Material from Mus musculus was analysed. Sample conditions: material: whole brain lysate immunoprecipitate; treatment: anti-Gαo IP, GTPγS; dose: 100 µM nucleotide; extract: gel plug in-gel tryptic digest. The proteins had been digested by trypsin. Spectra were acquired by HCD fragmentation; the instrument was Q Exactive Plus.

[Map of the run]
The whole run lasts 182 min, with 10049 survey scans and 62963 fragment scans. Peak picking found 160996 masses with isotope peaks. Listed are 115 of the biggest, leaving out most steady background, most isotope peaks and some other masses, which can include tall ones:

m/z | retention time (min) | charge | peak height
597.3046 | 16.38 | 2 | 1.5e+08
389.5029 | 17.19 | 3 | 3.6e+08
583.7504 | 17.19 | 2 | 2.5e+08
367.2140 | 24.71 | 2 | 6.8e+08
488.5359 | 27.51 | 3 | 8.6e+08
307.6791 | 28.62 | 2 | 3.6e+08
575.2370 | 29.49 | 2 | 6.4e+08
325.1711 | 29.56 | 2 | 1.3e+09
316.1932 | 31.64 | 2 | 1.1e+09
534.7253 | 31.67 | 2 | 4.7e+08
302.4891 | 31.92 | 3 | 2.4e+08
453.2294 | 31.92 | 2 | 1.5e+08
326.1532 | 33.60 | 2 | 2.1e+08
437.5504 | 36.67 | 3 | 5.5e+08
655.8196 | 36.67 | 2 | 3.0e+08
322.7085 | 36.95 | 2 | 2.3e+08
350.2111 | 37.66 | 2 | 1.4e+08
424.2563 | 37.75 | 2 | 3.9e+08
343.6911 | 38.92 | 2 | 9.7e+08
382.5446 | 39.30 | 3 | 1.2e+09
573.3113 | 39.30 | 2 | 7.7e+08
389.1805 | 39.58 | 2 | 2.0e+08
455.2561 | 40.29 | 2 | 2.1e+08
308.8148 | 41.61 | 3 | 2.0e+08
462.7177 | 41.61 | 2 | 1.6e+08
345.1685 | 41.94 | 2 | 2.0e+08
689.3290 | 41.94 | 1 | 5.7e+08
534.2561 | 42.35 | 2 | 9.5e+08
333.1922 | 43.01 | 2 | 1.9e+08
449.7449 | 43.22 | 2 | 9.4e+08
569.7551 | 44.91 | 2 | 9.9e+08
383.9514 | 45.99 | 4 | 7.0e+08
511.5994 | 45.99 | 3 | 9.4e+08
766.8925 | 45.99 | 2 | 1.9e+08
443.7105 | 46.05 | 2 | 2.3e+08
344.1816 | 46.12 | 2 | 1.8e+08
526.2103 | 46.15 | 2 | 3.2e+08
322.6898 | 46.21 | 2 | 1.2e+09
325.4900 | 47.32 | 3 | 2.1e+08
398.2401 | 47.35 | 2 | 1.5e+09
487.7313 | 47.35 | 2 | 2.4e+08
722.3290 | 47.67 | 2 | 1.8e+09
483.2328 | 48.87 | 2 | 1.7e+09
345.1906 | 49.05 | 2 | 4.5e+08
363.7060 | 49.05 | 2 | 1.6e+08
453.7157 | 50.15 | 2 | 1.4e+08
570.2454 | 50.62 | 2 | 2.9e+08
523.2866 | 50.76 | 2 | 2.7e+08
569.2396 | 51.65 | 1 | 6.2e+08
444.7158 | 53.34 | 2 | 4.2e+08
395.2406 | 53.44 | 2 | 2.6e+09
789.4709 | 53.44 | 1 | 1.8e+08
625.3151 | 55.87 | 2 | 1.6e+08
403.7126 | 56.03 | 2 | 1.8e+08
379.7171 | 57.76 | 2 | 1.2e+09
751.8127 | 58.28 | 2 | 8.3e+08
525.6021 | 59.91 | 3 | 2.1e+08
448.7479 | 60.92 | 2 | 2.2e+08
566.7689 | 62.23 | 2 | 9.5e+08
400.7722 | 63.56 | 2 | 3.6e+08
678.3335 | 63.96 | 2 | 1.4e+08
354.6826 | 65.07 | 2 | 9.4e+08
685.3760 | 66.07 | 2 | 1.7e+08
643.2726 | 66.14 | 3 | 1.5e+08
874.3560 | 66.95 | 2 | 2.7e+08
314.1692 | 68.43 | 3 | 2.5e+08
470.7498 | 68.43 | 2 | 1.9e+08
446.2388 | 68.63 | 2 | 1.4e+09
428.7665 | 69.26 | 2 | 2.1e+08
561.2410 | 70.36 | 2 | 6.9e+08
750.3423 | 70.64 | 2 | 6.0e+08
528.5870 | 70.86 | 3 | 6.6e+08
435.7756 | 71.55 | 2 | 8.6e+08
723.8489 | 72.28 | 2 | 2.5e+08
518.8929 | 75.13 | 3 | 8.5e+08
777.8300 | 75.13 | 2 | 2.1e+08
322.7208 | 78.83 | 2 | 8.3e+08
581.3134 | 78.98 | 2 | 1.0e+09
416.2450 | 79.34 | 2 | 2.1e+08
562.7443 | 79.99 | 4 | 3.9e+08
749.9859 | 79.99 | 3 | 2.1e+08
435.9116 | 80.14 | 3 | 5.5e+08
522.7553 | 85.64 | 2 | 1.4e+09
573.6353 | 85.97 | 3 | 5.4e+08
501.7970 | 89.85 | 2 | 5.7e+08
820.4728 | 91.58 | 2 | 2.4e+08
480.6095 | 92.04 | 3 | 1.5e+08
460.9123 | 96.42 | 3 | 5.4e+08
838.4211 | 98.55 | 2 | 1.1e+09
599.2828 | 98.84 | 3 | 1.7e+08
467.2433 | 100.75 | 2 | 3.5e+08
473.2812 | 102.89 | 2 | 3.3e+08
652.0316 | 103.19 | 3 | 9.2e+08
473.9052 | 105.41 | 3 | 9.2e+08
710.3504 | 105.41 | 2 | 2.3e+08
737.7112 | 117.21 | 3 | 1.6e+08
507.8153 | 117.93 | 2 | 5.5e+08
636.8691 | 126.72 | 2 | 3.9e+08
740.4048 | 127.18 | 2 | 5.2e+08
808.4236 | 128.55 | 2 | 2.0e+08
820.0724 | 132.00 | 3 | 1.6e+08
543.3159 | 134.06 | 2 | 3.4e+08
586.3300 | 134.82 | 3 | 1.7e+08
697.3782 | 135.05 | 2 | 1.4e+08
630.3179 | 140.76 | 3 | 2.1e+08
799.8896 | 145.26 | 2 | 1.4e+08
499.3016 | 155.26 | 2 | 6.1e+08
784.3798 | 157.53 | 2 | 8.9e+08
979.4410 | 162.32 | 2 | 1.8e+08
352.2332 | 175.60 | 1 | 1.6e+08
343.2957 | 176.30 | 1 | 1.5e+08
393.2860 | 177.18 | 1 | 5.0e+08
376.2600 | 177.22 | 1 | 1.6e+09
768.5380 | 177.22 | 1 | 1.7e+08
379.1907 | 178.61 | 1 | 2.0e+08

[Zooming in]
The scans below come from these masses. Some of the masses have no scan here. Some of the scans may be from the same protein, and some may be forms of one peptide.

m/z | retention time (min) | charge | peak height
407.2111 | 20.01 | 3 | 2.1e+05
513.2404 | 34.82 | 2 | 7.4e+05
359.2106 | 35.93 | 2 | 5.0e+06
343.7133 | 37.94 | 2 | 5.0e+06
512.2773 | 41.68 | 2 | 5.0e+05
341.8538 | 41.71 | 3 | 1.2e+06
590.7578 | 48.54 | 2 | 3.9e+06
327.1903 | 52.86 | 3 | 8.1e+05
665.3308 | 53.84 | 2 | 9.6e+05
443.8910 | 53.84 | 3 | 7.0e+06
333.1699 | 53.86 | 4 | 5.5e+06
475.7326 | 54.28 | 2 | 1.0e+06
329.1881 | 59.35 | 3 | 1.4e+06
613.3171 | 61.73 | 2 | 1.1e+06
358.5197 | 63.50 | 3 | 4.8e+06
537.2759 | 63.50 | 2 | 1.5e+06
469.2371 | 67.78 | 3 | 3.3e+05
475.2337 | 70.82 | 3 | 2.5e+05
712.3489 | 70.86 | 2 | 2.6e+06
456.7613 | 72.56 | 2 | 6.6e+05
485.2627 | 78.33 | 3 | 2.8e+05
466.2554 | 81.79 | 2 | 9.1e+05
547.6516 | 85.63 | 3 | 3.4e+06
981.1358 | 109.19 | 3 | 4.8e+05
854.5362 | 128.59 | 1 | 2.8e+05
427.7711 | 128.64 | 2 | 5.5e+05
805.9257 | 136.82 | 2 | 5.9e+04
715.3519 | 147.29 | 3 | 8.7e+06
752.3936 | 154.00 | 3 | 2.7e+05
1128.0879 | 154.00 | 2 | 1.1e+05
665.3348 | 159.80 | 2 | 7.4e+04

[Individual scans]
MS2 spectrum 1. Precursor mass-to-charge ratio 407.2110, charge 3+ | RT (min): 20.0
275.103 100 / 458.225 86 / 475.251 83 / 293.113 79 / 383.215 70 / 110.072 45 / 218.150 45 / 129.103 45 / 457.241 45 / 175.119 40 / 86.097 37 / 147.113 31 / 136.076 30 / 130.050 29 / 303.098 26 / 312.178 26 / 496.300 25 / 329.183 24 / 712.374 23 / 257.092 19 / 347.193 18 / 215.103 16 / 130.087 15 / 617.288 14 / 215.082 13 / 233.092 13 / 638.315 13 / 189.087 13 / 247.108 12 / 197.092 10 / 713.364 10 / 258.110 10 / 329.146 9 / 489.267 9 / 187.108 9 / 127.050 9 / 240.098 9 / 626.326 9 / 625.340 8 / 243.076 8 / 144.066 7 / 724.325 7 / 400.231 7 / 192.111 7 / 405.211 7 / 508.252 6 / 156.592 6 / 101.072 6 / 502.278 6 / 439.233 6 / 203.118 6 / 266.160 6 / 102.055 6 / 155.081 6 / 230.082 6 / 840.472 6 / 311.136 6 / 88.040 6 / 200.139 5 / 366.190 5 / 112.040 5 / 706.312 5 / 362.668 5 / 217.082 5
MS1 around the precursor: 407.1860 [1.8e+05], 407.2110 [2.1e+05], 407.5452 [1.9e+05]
Candidate: AYEMTKLAHR
Assignment confidence: long shot, 30%
Also possible: n/a
Protein: A-type potassium channel modulatory protein DPP6 (Dpp6, Q9Z218), if the peptide is right
Fragment ions:
383.22  y3
110.07  immonium H
175.12  y1
86.10  immonium L/I
136.08  immonium Y
312.18  y2
496.30  y4
329.18  y8 3+
192.11  y3 2+
156.59  y2 2+
102.06  immonium E
366.19  y3-NH3
362.67  b6 2+

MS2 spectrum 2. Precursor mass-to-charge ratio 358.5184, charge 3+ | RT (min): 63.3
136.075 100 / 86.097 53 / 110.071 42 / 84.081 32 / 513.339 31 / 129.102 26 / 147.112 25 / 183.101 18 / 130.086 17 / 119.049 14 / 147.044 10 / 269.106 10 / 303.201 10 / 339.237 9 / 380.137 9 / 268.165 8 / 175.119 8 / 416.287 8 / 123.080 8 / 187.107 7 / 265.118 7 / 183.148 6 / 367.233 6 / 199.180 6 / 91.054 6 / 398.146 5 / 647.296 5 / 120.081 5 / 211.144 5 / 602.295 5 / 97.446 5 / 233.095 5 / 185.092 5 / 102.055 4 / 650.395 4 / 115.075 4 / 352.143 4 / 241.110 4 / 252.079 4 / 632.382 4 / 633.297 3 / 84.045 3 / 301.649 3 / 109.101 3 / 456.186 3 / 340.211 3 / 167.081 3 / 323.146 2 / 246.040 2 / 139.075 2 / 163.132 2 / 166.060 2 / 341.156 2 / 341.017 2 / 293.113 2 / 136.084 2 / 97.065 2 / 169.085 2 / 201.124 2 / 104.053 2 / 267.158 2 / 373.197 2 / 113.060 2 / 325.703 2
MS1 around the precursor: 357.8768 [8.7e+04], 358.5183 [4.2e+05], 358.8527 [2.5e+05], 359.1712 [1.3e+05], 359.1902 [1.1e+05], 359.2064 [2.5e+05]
Candidate: YEMHPLGVK
Assignment confidence: near certain, 99%
Also possible: n/a
Protein: D-beta-hydroxybutyrate dehydrogenase, mitochondrial (Bdh1, Q80XN0)
Fragment ions:
136.08  immonium Y
86.10  immonium L/I
110.07  immonium H
84.08  immonium K-NH3
513.34  y5
129.10  y1-H2O
147.11  y1
130.09  y1-NH3
269.11  internal-MH
303.20  y3
380.14  internal-EMH-H2O
268.17  internal-PLG
416.29  y4
265.12  a2
183.15  internal-PL-CO
367.23  internal-PLGV
398.15  internal-EMH
211.14  internal-PL
102.06  immonium E
650.40  y6
241.11  internal-MH-CO
84.05  immonium E-H2O
293.11  b2
104.05  immonium M
325.70  y6 2+

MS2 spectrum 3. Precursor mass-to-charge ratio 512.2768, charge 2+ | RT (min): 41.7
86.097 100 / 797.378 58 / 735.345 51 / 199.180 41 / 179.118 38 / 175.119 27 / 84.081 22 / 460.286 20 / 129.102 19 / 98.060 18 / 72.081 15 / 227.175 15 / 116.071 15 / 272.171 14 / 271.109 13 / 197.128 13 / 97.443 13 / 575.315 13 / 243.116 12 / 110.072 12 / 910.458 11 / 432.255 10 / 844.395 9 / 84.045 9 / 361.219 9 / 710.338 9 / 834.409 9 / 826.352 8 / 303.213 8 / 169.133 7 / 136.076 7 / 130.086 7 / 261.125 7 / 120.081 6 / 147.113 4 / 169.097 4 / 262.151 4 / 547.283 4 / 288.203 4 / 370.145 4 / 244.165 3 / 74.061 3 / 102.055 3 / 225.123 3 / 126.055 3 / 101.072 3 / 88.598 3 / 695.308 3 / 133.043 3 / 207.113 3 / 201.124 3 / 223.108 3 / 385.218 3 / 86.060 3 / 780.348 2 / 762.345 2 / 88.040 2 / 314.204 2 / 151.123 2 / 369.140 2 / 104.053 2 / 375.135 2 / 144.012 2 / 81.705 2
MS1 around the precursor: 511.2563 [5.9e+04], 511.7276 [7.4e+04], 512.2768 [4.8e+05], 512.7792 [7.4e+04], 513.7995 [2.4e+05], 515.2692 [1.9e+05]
Candidate: ILSYDEKR
Assignment confidence: near certain, 99%
Also possible: n/a
Protein: A-type potassium channel modulatory protein DPP6 (Dpp6, Q9Z218)
Fragment ions:
86.10  immonium L/I
797.38  y6
199.18  a2
175.12  y1
84.08  immonium K-NH3
227.18  b2
910.46  y7
432.26  y3
84.05  immonium E-H2O
710.34  y5
303.21  y2
136.08  immonium Y
547.28  y4
102.06  immonium E
201.12  internal-LS
780.35  y6-NH3
88.04  immonium D
314.20  b3

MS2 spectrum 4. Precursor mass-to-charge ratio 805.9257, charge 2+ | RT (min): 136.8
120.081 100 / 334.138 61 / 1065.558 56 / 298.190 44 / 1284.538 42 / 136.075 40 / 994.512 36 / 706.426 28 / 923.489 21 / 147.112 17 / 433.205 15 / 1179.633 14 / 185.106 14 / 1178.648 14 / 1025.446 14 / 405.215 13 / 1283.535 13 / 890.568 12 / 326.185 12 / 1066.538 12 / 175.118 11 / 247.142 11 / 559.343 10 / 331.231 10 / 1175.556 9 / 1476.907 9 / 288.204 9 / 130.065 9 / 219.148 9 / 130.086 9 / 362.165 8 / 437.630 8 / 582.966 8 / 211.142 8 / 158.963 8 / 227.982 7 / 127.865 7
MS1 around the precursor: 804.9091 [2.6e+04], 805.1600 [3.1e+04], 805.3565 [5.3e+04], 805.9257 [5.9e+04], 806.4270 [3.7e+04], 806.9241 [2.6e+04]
Candidate: ADFVLAANSYDLAIK
Assignment confidence: near certain, 99%
Also possible: n/a
Protein: Peptidyl-prolyl cis-trans isomerase FKBP8 (Fkbp8, O35465)
Fragment ions:
120.08  immonium F
334.14  b3
1065.56  y10
136.08  immonium Y
994.51  y9
923.49  y8
147.11  y1
433.21  b4
1178.65  y11
247.14  internal-FV
559.34  y5
331.23  y3
219.15  internal-FV-CO
130.09  y1-NH3

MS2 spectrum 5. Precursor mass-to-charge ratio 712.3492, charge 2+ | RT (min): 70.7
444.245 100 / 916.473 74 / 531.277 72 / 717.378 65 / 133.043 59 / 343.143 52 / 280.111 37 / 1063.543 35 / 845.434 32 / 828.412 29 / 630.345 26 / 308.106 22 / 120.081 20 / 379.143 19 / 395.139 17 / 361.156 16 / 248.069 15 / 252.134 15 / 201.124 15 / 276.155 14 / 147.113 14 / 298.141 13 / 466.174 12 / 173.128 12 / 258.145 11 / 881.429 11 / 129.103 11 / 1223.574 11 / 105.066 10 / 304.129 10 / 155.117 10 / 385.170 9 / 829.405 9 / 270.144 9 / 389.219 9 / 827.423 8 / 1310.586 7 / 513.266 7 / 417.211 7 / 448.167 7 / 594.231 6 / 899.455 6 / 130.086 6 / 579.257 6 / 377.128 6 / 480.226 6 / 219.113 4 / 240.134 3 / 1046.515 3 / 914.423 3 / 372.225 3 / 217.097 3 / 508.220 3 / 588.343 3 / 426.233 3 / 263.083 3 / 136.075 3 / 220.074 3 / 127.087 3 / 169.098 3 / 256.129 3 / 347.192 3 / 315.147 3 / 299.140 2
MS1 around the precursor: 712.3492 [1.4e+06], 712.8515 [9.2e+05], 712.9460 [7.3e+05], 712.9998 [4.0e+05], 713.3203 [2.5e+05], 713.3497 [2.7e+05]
Candidate: LSC[+57.0215]FAQSVSPAEK
Assignment confidence: near certain, 99%
Also possible: n/a
Protein: Fascin (Fscn1, Q61553)
Fragment ions:
444.25  y4
916.47  y9
531.28  y5
717.38  y7
133.04  immonium C(cam)
343.14  b3-H2O
280.11  internal-C[+57.0215]F-CO
1063.54  y10
845.43  y8
828.41  y8-NH3
630.35  y6
308.11  internal-C[+57.0215]F
120.08  immonium F
379.14  internal-C[+57.0215]FA
395.14  internal-SC[+57.0215]F
361.16  b3
248.07  internal-SC[+57.0215]
201.12  b2
276.16  y2
147.11  y1
298.14  internal-PAE
466.17  internal-SC[+57.0215]FA
173.13  a2
258.15  y2-H2O
129.10  y1-H2O
1223.57  y11
385.17  internal-SPAE
827.42  y8-H2O
513.27  y5-H2O
899.46  y9-NH3
130.09  y1-NH3
579.26  b5
377.13  internal-SC[+57.0215]F-H2O
480.23  a4
219.11  internal-FA
1046.52  y10-NH3
508.22  b4
426.23  y4-H2O
220.07  internal-SC[+57.0215]-CO
169.10  internal-PA
256.13  internal-SPA
347.19  y3

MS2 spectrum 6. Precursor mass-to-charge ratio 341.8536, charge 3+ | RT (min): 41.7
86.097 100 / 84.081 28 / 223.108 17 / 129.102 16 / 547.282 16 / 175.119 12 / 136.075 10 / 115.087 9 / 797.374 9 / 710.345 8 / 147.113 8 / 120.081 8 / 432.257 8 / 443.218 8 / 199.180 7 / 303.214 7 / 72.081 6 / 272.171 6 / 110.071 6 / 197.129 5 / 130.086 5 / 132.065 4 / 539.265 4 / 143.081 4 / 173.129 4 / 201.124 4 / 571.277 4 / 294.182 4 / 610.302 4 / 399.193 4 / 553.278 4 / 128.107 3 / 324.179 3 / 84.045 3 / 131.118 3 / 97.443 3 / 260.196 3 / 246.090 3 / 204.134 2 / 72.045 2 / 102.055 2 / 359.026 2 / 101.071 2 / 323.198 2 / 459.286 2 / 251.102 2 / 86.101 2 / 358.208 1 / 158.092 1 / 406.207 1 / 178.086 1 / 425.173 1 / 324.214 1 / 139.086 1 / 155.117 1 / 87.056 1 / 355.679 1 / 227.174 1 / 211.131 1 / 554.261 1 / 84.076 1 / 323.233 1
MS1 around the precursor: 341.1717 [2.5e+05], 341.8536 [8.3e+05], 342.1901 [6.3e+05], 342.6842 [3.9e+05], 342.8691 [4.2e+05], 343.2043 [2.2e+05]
The same neutral mass as scan 3, at another charge and at about the same time. Shared peaks include scan 3's b2, y1, y2, y3, y4, y5 and y6.
Candidate: ILSYDEKR
Assignment confidence: near certain, 99%
Also possible: n/a
Protein: A-type potassium channel modulatory protein DPP6 (Dpp6, Q9Z218)
Fragment ions:
86.10  immonium L/I
84.08  immonium K-NH3
223.11  internal-SY-CO
547.28  y4
175.12  y1
136.08  immonium Y
797.37  y6
710.35  y5
432.26  y3
199.18  a2
303.21  y2
173.13  internal-LS-CO
201.12  internal-LS
399.19  y6 2+
84.05  immonium E-H2O
102.06  immonium E
251.10  internal-SY
158.09  y1-NH3
355.68  y5 2+
227.17  b2

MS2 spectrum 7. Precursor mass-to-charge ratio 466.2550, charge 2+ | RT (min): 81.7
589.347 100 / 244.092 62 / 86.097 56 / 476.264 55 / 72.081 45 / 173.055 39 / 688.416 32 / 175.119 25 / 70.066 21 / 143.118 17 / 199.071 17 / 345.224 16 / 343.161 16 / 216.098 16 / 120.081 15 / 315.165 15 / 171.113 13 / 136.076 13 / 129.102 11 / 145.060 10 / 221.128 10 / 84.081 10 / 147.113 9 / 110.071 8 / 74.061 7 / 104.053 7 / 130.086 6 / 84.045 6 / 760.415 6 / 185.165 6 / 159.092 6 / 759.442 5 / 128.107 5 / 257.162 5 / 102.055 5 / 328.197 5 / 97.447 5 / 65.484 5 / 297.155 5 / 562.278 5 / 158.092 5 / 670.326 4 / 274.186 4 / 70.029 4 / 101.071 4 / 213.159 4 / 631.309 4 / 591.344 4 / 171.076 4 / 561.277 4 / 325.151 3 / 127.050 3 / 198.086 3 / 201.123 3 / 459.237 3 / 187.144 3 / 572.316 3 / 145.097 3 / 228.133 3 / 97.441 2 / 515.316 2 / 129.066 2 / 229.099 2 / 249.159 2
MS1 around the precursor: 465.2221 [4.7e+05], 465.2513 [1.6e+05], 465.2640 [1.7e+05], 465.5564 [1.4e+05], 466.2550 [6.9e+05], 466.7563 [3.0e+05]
Candidate: N[+0.9840]GAVIMAVR
Assignment confidence: near certain, 99%
Also possible: n/a
Protein: Peroxiredoxin-like 2A (Prxl2a, Q9CYH2)
Fragment ions:
589.35  y5
244.09  b3
86.10  immonium L/I
476.26  y4
72.08  immonium V
173.06  b2
688.42  y6
175.12  y1
143.12  internal-AV-CO
345.22  y3
343.16  b4
216.10  a3
315.17  a4
171.11  internal-AV
145.06  a2
104.05  immonium M
185.17  internal-VI-CO
257.16  y2-NH3
328.20  y3-NH3
158.09  y1-NH3
274.19  y2
101.07  internal-GA-CO
213.16  internal-VI
325.15  b4-H2O
459.24  y4-NH3
572.32  y5-NH3
228.13  internal-GAV
129.07  internal-GA

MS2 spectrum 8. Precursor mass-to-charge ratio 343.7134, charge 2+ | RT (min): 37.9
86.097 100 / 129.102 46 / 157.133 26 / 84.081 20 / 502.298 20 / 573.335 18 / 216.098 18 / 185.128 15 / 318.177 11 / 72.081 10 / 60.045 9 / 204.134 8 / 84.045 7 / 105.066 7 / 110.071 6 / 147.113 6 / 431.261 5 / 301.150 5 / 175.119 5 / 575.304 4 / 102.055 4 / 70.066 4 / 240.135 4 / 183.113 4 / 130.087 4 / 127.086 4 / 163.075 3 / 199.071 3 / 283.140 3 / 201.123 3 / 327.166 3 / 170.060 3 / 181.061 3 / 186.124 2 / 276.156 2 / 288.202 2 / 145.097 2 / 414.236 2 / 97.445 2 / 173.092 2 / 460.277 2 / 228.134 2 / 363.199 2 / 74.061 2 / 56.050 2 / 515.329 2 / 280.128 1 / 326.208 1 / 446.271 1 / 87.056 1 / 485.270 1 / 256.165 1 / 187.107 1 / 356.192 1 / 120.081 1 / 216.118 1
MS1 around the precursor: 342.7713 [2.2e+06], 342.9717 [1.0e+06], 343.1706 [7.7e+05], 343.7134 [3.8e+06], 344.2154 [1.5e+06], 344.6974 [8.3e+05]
Candidate: LAALNGK
Assignment confidence: near certain, 99%
Also possible: n/a
Protein: Neural cell adhesion molecule 1 (Ncam1, P13595)
Fragment ions:
86.10  immonium L/I
129.10  y1-H2O
157.13  a2
84.08  immonium K-NH3
502.30  y5
573.34  y6
185.13  b2
318.18  y3
204.13  y2
147.11  y1
431.26  y4
301.15  y3-NH3
130.09  y1-NH3
186.12  y2-H2O
414.24  y4-NH3
228.13  internal-LN
87.06  immonium N
485.27  y5-NH3
256.17  b3
187.11  y2-NH3
356.19  internal-ALNG

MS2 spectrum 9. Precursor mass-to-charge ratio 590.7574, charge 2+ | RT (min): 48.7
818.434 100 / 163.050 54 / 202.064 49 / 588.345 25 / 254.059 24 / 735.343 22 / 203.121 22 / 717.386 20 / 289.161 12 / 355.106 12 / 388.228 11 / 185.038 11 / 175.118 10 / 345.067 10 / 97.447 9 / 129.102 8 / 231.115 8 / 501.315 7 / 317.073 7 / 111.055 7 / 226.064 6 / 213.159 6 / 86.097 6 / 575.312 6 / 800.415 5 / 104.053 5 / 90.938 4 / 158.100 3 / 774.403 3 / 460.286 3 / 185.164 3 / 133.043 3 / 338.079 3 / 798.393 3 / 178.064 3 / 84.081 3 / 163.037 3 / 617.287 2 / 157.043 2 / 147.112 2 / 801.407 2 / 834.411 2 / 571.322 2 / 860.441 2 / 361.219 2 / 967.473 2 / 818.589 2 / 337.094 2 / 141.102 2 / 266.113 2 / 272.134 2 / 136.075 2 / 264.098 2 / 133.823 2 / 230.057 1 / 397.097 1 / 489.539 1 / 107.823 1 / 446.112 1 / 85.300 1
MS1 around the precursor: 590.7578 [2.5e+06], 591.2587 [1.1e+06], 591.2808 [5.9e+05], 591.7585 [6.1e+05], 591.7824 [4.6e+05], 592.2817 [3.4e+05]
Candidate: no reliable match

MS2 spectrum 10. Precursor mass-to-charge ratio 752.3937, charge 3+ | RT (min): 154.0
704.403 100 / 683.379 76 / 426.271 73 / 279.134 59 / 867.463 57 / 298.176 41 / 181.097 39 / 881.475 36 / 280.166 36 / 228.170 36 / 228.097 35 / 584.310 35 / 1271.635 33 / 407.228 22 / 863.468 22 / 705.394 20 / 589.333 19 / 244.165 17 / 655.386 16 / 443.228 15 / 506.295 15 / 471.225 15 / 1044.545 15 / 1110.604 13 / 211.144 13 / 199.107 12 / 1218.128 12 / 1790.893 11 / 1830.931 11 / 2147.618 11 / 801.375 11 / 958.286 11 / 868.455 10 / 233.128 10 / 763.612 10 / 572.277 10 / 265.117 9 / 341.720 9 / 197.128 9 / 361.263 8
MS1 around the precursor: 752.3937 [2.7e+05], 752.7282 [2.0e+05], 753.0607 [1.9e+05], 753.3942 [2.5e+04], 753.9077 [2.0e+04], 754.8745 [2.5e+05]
Candidate: VPLMELPTYTGSVYPTVKPY
Assignment confidence: near certain, 99%
Also possible: n/a
Protein: A-type potassium channel modulatory protein DPP6 (Dpp6, Q9Z218)
Fragment ions:
704.40  y6
683.38  b6
426.27  internal-PTVK
279.13  y2
867.46  y7
298.18  internal-PTV
181.10  internal-PT-H2O
881.48  b8
280.17  internal-PTV-H2O
228.17  internal-VK
584.31  internal-PLMEL
1271.64  b12-H2O
407.23  y3
863.47  b8-H2O
589.33  y5-H2O
655.39  a6
506.30  y4
471.23  internal-PLME
1044.55  b9
211.14  internal-PL
199.11  internal-PT
1830.93  b17-H2O
265.12  internal-TY
197.13  b2

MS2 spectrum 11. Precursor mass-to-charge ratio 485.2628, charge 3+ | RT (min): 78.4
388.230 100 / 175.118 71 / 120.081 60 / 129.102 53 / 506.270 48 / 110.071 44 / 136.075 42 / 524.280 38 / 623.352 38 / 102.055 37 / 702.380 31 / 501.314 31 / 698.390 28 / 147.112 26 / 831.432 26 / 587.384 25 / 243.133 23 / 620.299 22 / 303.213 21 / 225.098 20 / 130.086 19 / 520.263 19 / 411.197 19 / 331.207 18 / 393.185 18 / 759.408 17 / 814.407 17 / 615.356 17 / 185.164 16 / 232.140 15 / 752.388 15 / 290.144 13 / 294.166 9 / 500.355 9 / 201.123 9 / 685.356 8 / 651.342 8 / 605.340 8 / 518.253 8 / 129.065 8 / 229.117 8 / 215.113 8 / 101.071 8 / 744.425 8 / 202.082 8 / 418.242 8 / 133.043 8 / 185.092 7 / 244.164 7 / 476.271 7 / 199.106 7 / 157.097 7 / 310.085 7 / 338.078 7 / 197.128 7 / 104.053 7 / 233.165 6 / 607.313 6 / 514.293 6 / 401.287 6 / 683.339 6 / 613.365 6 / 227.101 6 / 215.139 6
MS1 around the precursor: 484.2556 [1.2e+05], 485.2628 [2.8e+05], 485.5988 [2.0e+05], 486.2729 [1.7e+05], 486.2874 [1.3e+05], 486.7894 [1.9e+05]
Candidate: HSVSIVESNLGVGR
Assignment confidence: near certain, 99%
Also possible: n/a
Protein: Rap guanine nucleotide exchange factor 2 (Rapgef2, Q8CHG7)
Fragment ions:
388.23  y4
175.12  y1
129.10  internal-GV-CO
506.27  b5-H2O
110.07  immonium H
524.28  b5
623.35  b6
102.06  immonium E
702.38  y7
501.31  y5
831.43  y8
225.10  b2
411.20  b4
331.21  y3
393.19  b4-H2O
814.41  y8-NH3
615.36  y6
232.14  y2
752.39  b7
201.12  internal-SI
685.36  y7-NH3
605.34  b6-H2O
229.12  internal-VE
215.11  y2-NH3
202.08  internal-SN
157.10  internal-GV

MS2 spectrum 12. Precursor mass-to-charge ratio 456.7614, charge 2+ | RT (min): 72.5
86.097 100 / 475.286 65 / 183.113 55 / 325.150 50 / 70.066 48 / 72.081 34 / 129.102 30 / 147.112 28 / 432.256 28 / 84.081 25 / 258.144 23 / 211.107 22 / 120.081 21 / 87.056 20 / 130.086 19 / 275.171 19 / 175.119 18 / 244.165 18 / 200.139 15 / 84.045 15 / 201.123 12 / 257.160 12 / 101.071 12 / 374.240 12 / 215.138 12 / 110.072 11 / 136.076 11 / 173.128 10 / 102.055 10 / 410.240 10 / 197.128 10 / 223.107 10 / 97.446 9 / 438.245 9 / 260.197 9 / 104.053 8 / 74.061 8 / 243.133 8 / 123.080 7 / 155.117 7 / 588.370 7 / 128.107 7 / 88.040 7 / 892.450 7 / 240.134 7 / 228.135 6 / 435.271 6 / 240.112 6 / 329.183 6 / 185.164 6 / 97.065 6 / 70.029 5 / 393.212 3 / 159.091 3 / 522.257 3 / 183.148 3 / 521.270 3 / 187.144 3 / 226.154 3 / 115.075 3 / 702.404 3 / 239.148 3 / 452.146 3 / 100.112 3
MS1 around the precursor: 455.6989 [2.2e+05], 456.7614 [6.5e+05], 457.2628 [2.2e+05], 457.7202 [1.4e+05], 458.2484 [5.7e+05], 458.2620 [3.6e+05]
Candidate: [-17.0265]-QVNITVQK
Assignment confidence: near certain, 99%
Also possible: n/a
Protein: Very-long-chain (3R)-3-hydroxyacyl-CoA dehydratase 3 (Hacd3, Q8K2C9)
Fragment ions:
86.10  immonium L/I
475.29  y4
183.11  a2
325.15  b3
72.08  immonium V
129.10  y1-H2O
147.11  y1
84.08  immonium K-NH3
258.14  y2-NH3
211.11  b2
87.06  immonium N
130.09  y1-NH3
275.17  y2
200.14  internal-NI-CO
84.05  a1
201.12  internal-TV
257.16  y2-H2O
101.07  immonium Q
374.24  y3
215.14  internal-IT
173.13  internal-TV-CO
197.13  internal-IT-H2O
74.06  immonium T
588.37  y5
228.14  internal-NI
329.18  internal-NIT
522.26  b5-NH3
521.27  b5-H2O
187.14  internal-IT-CO

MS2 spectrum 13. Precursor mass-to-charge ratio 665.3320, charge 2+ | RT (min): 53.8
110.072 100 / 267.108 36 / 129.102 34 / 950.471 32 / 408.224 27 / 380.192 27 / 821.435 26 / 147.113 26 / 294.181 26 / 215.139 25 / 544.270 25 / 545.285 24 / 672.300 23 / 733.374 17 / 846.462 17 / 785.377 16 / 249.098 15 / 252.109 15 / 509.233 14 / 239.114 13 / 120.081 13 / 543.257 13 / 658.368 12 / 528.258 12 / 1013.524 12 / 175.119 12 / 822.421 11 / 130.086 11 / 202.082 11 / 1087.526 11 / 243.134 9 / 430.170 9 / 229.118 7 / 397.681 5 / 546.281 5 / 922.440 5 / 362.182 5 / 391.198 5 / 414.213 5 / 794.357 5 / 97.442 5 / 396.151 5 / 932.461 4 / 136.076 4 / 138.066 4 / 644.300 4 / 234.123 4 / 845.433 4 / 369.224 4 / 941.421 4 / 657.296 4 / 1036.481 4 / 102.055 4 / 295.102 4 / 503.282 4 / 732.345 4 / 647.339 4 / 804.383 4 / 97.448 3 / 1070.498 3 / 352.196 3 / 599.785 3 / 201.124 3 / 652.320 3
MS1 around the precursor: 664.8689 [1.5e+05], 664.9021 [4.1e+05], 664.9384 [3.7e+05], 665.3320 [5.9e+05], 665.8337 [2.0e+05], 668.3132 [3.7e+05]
Candidate: LEHEYIHNFK
Assignment confidence: near certain, 99%
Also possible: n/a
Protein: Microtubule-associated protein RP/EB family member 2 (Mapre2, Q8R001) (or a close relative)
Fragment ions:
110.07  immonium H
267.11  internal-EH
129.10  y1-H2O
950.47  y7
408.22  y3
380.19  b3
821.44  y6
147.11  y1
294.18  y2
215.14  a2
544.27  y8 2+
545.29  y4
672.30  b5
785.38  b6
249.10  internal-EH-H2O
252.11  internal-HN
509.23  b4
239.11  internal-EH-CO
120.08  immonium F
543.26  internal-HEYI
658.37  y5
528.26  y4-NH3
130.09  y1-NH3
1087.53  y8
243.13  b2
430.17  internal-HEY
922.44  b7
362.18  b3-H2O
391.20  y3-NH3
414.21  internal-YIH
396.15  internal-EHE
932.46  y7-H2O
136.08  immonium Y
644.30  a5
1036.48  b8
102.06  immonium E
1070.50  y8-NH3
352.20  a3
599.79  y9-H2O 2+

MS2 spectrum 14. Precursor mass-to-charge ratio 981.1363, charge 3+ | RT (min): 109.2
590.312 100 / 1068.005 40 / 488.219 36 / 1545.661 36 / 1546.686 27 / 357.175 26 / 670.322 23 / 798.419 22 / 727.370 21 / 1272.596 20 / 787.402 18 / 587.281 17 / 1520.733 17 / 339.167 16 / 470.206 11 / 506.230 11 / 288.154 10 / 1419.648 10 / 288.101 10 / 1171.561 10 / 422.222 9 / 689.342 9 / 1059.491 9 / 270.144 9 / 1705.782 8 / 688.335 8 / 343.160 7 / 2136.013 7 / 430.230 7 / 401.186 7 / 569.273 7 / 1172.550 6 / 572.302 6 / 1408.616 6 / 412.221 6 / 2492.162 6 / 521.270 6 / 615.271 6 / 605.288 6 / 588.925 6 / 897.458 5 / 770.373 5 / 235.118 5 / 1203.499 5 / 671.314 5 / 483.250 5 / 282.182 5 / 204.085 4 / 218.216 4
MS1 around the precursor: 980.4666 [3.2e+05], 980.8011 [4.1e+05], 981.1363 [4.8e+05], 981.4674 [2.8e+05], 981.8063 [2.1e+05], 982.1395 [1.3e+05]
Candidate: not identified

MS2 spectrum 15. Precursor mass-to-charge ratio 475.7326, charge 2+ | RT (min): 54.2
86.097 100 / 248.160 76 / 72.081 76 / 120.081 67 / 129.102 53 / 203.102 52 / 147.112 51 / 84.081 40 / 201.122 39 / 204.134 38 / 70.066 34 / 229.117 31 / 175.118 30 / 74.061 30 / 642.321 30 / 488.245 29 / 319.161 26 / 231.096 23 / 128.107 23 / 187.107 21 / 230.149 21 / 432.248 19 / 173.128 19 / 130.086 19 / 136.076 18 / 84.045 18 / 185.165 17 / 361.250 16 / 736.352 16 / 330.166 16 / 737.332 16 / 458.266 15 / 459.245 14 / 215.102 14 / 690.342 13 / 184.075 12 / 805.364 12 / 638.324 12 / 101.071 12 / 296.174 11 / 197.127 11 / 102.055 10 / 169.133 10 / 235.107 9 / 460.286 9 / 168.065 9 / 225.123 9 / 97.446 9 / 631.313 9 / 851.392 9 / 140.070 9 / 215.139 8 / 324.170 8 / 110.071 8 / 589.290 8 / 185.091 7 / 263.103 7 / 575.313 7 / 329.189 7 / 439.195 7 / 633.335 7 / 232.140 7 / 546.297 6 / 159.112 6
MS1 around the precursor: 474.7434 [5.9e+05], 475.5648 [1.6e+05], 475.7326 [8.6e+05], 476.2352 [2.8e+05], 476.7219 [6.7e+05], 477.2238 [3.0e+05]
Candidate: VDFTPSER
Assignment confidence: near certain, 99%
Also possible: n/a
Protein: Vacuolar protein sorting-associated protein 18 homolog (Vps18, Q8R307)
Fragment ions:
72.08  immonium V
120.08  immonium F
70.07  immonium P
175.12  y1
74.06  immonium T
488.25  y4
187.11  a2
84.05  immonium E-H2O
736.35  y6
215.10  b2
102.06  immonium E
851.39  y7
589.29  y5

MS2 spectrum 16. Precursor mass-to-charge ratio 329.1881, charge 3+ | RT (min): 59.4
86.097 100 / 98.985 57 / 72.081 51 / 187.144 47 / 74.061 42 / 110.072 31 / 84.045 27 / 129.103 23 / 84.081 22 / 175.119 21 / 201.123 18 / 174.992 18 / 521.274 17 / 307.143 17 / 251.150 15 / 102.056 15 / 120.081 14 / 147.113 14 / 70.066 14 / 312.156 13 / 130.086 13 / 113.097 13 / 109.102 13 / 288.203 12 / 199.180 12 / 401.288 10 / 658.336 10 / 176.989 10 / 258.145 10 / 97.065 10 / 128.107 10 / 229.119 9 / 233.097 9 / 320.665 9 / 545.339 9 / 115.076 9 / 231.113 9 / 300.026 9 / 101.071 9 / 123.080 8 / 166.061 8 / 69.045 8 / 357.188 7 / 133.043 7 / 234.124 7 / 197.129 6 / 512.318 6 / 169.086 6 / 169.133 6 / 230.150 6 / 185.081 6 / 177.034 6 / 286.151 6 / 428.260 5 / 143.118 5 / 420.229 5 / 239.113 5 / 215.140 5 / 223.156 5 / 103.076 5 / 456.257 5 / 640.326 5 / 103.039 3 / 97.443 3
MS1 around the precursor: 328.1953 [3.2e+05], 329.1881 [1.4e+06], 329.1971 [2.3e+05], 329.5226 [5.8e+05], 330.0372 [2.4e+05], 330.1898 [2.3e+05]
Candidate: TLLHTLC[+57.0215]K
Assignment confidence: near certain, 99%
Also possible: n/a
Protein: Cytoskeleton-associated protein 5 (Ckap5, A2AGT5)
Fragment ions:
86.10  immonium L/I
187.14  a2
74.06  y1 2+
110.07  immonium H
129.10  y1-H2O
84.08  immonium K-NH3
521.27  y4
307.14  y2
147.11  y1
130.09  y1-NH3
658.34  y5
320.67  y5-H2O 2+
133.04  immonium C(cam)
197.13  b2-H2O
420.23  y3
215.14  b2
640.33  y5-H2O

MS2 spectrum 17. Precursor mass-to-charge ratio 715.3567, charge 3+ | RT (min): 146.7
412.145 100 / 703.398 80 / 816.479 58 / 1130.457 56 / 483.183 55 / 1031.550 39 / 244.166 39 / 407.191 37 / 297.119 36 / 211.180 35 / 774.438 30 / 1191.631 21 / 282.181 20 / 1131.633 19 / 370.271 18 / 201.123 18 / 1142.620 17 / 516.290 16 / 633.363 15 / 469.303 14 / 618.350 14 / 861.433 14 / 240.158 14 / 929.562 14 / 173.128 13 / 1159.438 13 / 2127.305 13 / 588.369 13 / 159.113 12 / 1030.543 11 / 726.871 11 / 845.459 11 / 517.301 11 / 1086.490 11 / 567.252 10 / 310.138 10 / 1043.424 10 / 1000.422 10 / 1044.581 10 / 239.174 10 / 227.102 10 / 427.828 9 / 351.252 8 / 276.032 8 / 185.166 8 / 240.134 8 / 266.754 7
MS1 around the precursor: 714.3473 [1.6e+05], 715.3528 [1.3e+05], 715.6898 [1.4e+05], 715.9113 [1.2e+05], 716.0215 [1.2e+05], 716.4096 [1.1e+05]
Candidate: Q[-17.0265]GQDAIPPPDPGEQIFNLPK
Assignment confidence: long shot, 15%
Also possible: QGQ[-17.0265]DAIPPPDPGEQIFNLPK [long shot, 15%]
These differ only in where the modification sits.
Protein: Microtubule-associated protein RP/EB family member 2 (Mapre2, Q8R001), if the peptide is right
Fragment ions (first sequence):
412.15  b4
483.18  b5
244.17  y2
407.19  internal-PPPD
297.12  b3
282.18  internal-AIP
1142.62  y10
310.14  internal-PPD

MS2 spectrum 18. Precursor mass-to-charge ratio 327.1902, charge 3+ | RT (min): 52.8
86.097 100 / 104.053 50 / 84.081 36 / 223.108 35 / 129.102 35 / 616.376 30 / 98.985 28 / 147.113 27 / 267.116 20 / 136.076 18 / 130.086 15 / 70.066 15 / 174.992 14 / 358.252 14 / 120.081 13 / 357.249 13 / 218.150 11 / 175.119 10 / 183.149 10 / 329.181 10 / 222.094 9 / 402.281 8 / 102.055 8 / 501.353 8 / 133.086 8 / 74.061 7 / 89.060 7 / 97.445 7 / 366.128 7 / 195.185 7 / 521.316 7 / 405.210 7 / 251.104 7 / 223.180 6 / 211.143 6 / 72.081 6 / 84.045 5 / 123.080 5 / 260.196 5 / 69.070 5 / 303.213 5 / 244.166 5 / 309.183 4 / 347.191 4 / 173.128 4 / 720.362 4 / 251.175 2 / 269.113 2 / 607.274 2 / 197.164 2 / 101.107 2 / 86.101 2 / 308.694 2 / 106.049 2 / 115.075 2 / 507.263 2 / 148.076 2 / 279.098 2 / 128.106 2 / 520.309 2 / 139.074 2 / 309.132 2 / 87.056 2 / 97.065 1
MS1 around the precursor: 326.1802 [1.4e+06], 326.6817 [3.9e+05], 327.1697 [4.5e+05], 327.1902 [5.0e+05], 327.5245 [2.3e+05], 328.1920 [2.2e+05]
Candidate: ISYDVVKR
Assignment confidence: near certain, 98%
Also possible: n/a
Protein: Coatomer subunit gamma-2 (Copg2, Q9QXK3)
Fragment ions:
86.10  immonium L/I
84.08  immonium K-NH3
616.38  y5
136.08  immonium Y
175.12  y1
402.28  y3
501.35  y4
366.13  internal-SYD
72.08  immonium V
303.21  y2
173.13  a2
251.18  y4 2+
101.11  immonium K
308.69  y5 2+

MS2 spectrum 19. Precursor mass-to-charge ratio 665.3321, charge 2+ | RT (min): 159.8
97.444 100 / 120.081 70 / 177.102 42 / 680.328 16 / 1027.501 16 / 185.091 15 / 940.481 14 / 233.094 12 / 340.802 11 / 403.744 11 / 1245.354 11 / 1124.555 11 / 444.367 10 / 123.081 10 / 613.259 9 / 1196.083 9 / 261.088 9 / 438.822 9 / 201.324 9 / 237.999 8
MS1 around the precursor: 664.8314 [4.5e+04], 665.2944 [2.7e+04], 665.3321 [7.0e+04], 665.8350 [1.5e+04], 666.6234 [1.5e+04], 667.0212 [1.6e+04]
Candidate: GFPSFISDMLSK as its M+1 isotope
Assignment confidence: very likely, 90%
Also possible: n/a
Protein: Protein DOP1A (Dop1a, Q8BL99)
Fragment ions:
120.08  immonium F
177.10  a2
680.33  y6
1027.50  y9
185.09  internal-PS
940.48  y8
1124.56  y10

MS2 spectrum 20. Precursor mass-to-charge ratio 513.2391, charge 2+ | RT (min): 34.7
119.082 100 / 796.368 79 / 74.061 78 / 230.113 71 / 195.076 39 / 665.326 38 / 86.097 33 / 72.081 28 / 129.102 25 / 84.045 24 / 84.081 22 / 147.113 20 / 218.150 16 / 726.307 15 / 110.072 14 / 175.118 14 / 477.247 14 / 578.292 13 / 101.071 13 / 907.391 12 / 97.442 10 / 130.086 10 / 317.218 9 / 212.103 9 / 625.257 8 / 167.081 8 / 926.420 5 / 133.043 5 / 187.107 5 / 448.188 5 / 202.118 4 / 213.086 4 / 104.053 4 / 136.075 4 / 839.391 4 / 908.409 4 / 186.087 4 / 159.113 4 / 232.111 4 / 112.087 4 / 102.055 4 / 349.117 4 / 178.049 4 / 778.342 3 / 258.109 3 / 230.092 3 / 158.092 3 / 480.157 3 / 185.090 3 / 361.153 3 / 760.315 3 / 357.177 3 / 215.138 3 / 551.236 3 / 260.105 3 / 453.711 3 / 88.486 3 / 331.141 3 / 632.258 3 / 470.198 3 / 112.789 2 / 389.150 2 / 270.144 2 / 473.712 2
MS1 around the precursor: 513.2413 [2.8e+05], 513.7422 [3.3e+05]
Candidate: TQMSTC[+57.0215]VAK
Assignment confidence: near certain, 99%
Also possible: n/a
Protein: Cytoskeleton-associated protein 5 (Ckap5, A2AGT5)
Fragment ions:
796.37  y7
74.06  a1
230.11  b2
665.33  y6
72.08  immonium V
129.10  y1-H2O
84.05  immonium Q-NH3
84.08  immonium K-NH3
147.11  y1
218.15  y2
477.25  y4
578.29  y5
101.07  immonium Q
907.39  y8-NH3
130.09  y1-NH3
317.22  y3
212.10  b2-H2O
133.04  immonium C(cam)
448.19  b4
202.12  a2
213.09  b2-NH3
104.05  immonium M
232.11  internal-QM-CO
349.12  internal-STC[+57.0215]
480.16  internal-MSTC[+57.0215]
361.15  b3
260.11  internal-QM
453.71  y8-H2O 2+
331.14  internal-C[+57.0215]VA

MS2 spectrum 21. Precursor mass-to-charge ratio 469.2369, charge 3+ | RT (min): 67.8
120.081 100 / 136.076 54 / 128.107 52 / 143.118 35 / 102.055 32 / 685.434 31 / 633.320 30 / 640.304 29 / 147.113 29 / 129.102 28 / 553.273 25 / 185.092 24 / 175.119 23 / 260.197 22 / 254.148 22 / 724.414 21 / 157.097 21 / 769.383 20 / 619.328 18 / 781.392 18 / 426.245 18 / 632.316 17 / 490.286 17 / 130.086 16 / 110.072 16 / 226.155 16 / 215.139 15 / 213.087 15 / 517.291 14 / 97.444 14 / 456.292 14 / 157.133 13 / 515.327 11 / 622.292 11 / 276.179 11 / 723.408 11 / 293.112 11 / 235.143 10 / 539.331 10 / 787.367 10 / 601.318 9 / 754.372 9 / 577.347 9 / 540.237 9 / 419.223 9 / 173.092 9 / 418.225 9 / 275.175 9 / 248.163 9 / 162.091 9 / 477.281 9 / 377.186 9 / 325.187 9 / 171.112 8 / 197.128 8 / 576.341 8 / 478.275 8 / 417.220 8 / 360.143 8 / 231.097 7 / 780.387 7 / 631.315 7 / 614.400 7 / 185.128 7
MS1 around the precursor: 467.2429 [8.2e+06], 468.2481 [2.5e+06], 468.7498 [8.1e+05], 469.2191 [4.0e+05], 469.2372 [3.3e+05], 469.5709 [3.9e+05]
Candidate: SPRPDSFETEIK
Assignment confidence: near certain, 99%
Also possible: n/a
Protein: Rab3 GTPase-activating protein non-catalytic subunit (Rab3gap2, Q8BMG7)
Fragment ions:
120.08  immonium F
102.06  immonium E
640.30  b6
147.11  y1
129.10  y1-H2O
553.27  b5
185.09  b2
260.20  y2
157.10  a2
619.33  y5
490.29  y4
130.09  y1-NH3
622.29  b6-H2O
787.37  b7
601.32  y5-H2O
360.14  internal-ETE

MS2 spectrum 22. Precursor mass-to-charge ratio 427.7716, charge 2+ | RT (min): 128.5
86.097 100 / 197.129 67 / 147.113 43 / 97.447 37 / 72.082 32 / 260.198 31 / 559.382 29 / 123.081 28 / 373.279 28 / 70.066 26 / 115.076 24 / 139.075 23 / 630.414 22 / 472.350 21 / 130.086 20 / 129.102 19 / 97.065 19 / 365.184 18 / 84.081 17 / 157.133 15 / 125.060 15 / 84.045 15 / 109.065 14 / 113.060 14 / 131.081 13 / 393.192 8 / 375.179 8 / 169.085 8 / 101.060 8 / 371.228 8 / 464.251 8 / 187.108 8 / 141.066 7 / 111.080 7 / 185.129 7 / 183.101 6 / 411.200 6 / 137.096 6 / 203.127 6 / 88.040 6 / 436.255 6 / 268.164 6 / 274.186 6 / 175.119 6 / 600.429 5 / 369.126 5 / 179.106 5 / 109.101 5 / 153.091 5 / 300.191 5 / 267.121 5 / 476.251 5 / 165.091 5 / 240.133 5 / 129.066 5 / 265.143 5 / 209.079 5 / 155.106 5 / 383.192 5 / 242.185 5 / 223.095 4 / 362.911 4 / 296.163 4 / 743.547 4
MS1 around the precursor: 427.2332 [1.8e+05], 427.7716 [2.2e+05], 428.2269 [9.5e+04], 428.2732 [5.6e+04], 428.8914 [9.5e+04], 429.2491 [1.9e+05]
Candidate: [-17.0265]-QLASVILK
Assignment confidence: near certain, 99%
Also possible: n/a
Protein: Importin-9 (Ipo9, Q91YE6)
Fragment ions:
86.10  immonium L/I
197.13  a2
147.11  y1
72.08  immonium V
260.20  y2
559.38  y5
373.28  y3
630.41  y6
472.35  y4
130.09  y1-NH3
129.10  y1-H2O
365.18  b4-H2O
84.08  immonium K-NH3
157.13  internal-LA-CO
84.05  a1
371.23  internal-LASV
464.25  b5-H2O
187.11  internal-SV
185.13  internal-LA
268.16  a3
300.19  internal-SVI
383.19  b4
242.19  y2-H2O
296.16  b3

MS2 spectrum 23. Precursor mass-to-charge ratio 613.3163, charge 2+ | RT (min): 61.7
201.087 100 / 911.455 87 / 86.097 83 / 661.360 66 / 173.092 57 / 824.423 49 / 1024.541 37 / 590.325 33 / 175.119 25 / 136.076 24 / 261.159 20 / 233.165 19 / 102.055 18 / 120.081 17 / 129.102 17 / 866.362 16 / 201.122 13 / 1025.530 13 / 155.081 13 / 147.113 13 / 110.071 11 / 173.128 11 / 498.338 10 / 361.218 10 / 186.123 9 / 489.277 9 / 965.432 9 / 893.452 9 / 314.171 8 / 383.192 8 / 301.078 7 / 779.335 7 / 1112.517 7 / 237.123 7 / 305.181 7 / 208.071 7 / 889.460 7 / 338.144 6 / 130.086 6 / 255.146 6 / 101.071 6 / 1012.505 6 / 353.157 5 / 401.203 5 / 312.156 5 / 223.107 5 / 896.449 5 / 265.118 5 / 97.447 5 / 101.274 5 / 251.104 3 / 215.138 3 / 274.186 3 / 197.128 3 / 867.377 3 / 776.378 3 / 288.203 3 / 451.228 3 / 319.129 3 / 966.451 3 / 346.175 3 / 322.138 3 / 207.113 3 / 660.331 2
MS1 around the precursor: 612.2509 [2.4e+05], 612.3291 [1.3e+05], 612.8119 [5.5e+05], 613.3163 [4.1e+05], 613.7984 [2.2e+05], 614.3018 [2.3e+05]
Candidate: AELSYATQSVR as its M+1 isotope
Assignment confidence: very likely, 90%
Also possible: n/a
Protein: Myosin phosphatase Rho-interacting protein (Mprip, Q5SWZ5)
Fragment ions:
201.09  b2
911.46  y8
86.10  immonium L/I
661.36  y6
173.09  a2
824.42  y7
1024.54  y9
590.33  y5
175.12  y1
136.08  immonium Y
102.06  immonium E
201.12  internal-LS
173.13  internal-LS-CO
361.22  y3
489.28  y4
893.45  y8-H2O
314.17  b3
383.19  b4-H2O
101.07  immonium Q
401.20  b4
223.11  internal-SY-CO
251.10  internal-SY
274.19  y2
322.14  internal-SYA

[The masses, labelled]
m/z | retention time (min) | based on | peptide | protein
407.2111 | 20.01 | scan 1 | AYEMTKLAHR (only a guess) | Dpp6, if the peptide is right
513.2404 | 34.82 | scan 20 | TQMSTC[+57.0215]VAK | Ckap5
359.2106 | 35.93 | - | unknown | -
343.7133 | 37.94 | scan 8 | LAALNGK | Ncam1
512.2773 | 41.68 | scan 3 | ILSYDEKR | Dpp6
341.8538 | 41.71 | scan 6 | ILSYDEKR | Dpp6
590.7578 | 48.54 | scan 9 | unknown | -
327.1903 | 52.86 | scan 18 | ISYDVVKR | Copg2
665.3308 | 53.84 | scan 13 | LEHEYIHNFK | Mapre2 (or a close relative)
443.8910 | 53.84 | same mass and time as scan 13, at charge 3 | LEHEYIHNFK | Mapre2 (or a close relative)
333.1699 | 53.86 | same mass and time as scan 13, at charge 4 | LEHEYIHNFK | Mapre2 (or a close relative)
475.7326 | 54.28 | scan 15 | VDFTPSER | Vps18
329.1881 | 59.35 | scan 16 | TLLHTLC[+57.0215]K | Ckap5
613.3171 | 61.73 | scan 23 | AELSYATQSVR as its M+1 isotope | Mprip
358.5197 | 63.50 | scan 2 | YEMHPLGVK | Bdh1
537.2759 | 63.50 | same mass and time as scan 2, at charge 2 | YEMHPLGVK | Bdh1
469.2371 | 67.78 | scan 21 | SPRPDSFETEIK | Rab3gap2
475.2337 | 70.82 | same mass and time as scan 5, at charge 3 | LSC[+57.0215]FAQSVSPAEK | Fscn1
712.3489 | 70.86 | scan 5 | LSC[+57.0215]FAQSVSPAEK | Fscn1
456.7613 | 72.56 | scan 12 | [-17.0265]-QVNITVQK | Hacd3
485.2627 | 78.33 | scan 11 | HSVSIVESNLGVGR | Rapgef2
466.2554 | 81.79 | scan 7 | N[+0.9840]GAVIMAVR | Prxl2a
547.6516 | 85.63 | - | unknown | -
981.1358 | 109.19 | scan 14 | unknown | -
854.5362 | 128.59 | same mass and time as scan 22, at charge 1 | [-17.0265]-QLASVILK | Ipo9
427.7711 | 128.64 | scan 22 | [-17.0265]-QLASVILK | Ipo9
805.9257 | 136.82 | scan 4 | ADFVLAANSYDLAIK | Fkbp8
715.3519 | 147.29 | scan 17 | Q[-17.0265]GQDAIPPPDPGEQIFNLPK (only a guess) | Mapre2, if the peptide is right
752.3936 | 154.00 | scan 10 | VPLMELPTYTGSVYPTVKPY | Dpp6
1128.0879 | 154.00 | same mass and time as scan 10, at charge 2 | VPLMELPTYTGSVYPTVKPY | Dpp6
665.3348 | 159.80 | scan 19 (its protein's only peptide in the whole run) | GFPSFISDMLSK as its M+1 isotope | Dop1a (rests on one peptide)

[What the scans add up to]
- Scans 3, 6 and 10: 2 peptides of A-type potassium channel modulatory protein DPP6 (Dpp6, Q9Z218). These scans cover residues 262-281 and 429-436 of its 804 residues. Scan 1 may belong here too.
- Scans 16 and 20: 2 peptides of Cytoskeleton-associated protein 5 (Ckap5, A2AGT5). These scans cover residues 1198-1206 and 1762-1769 of its 2032 residues.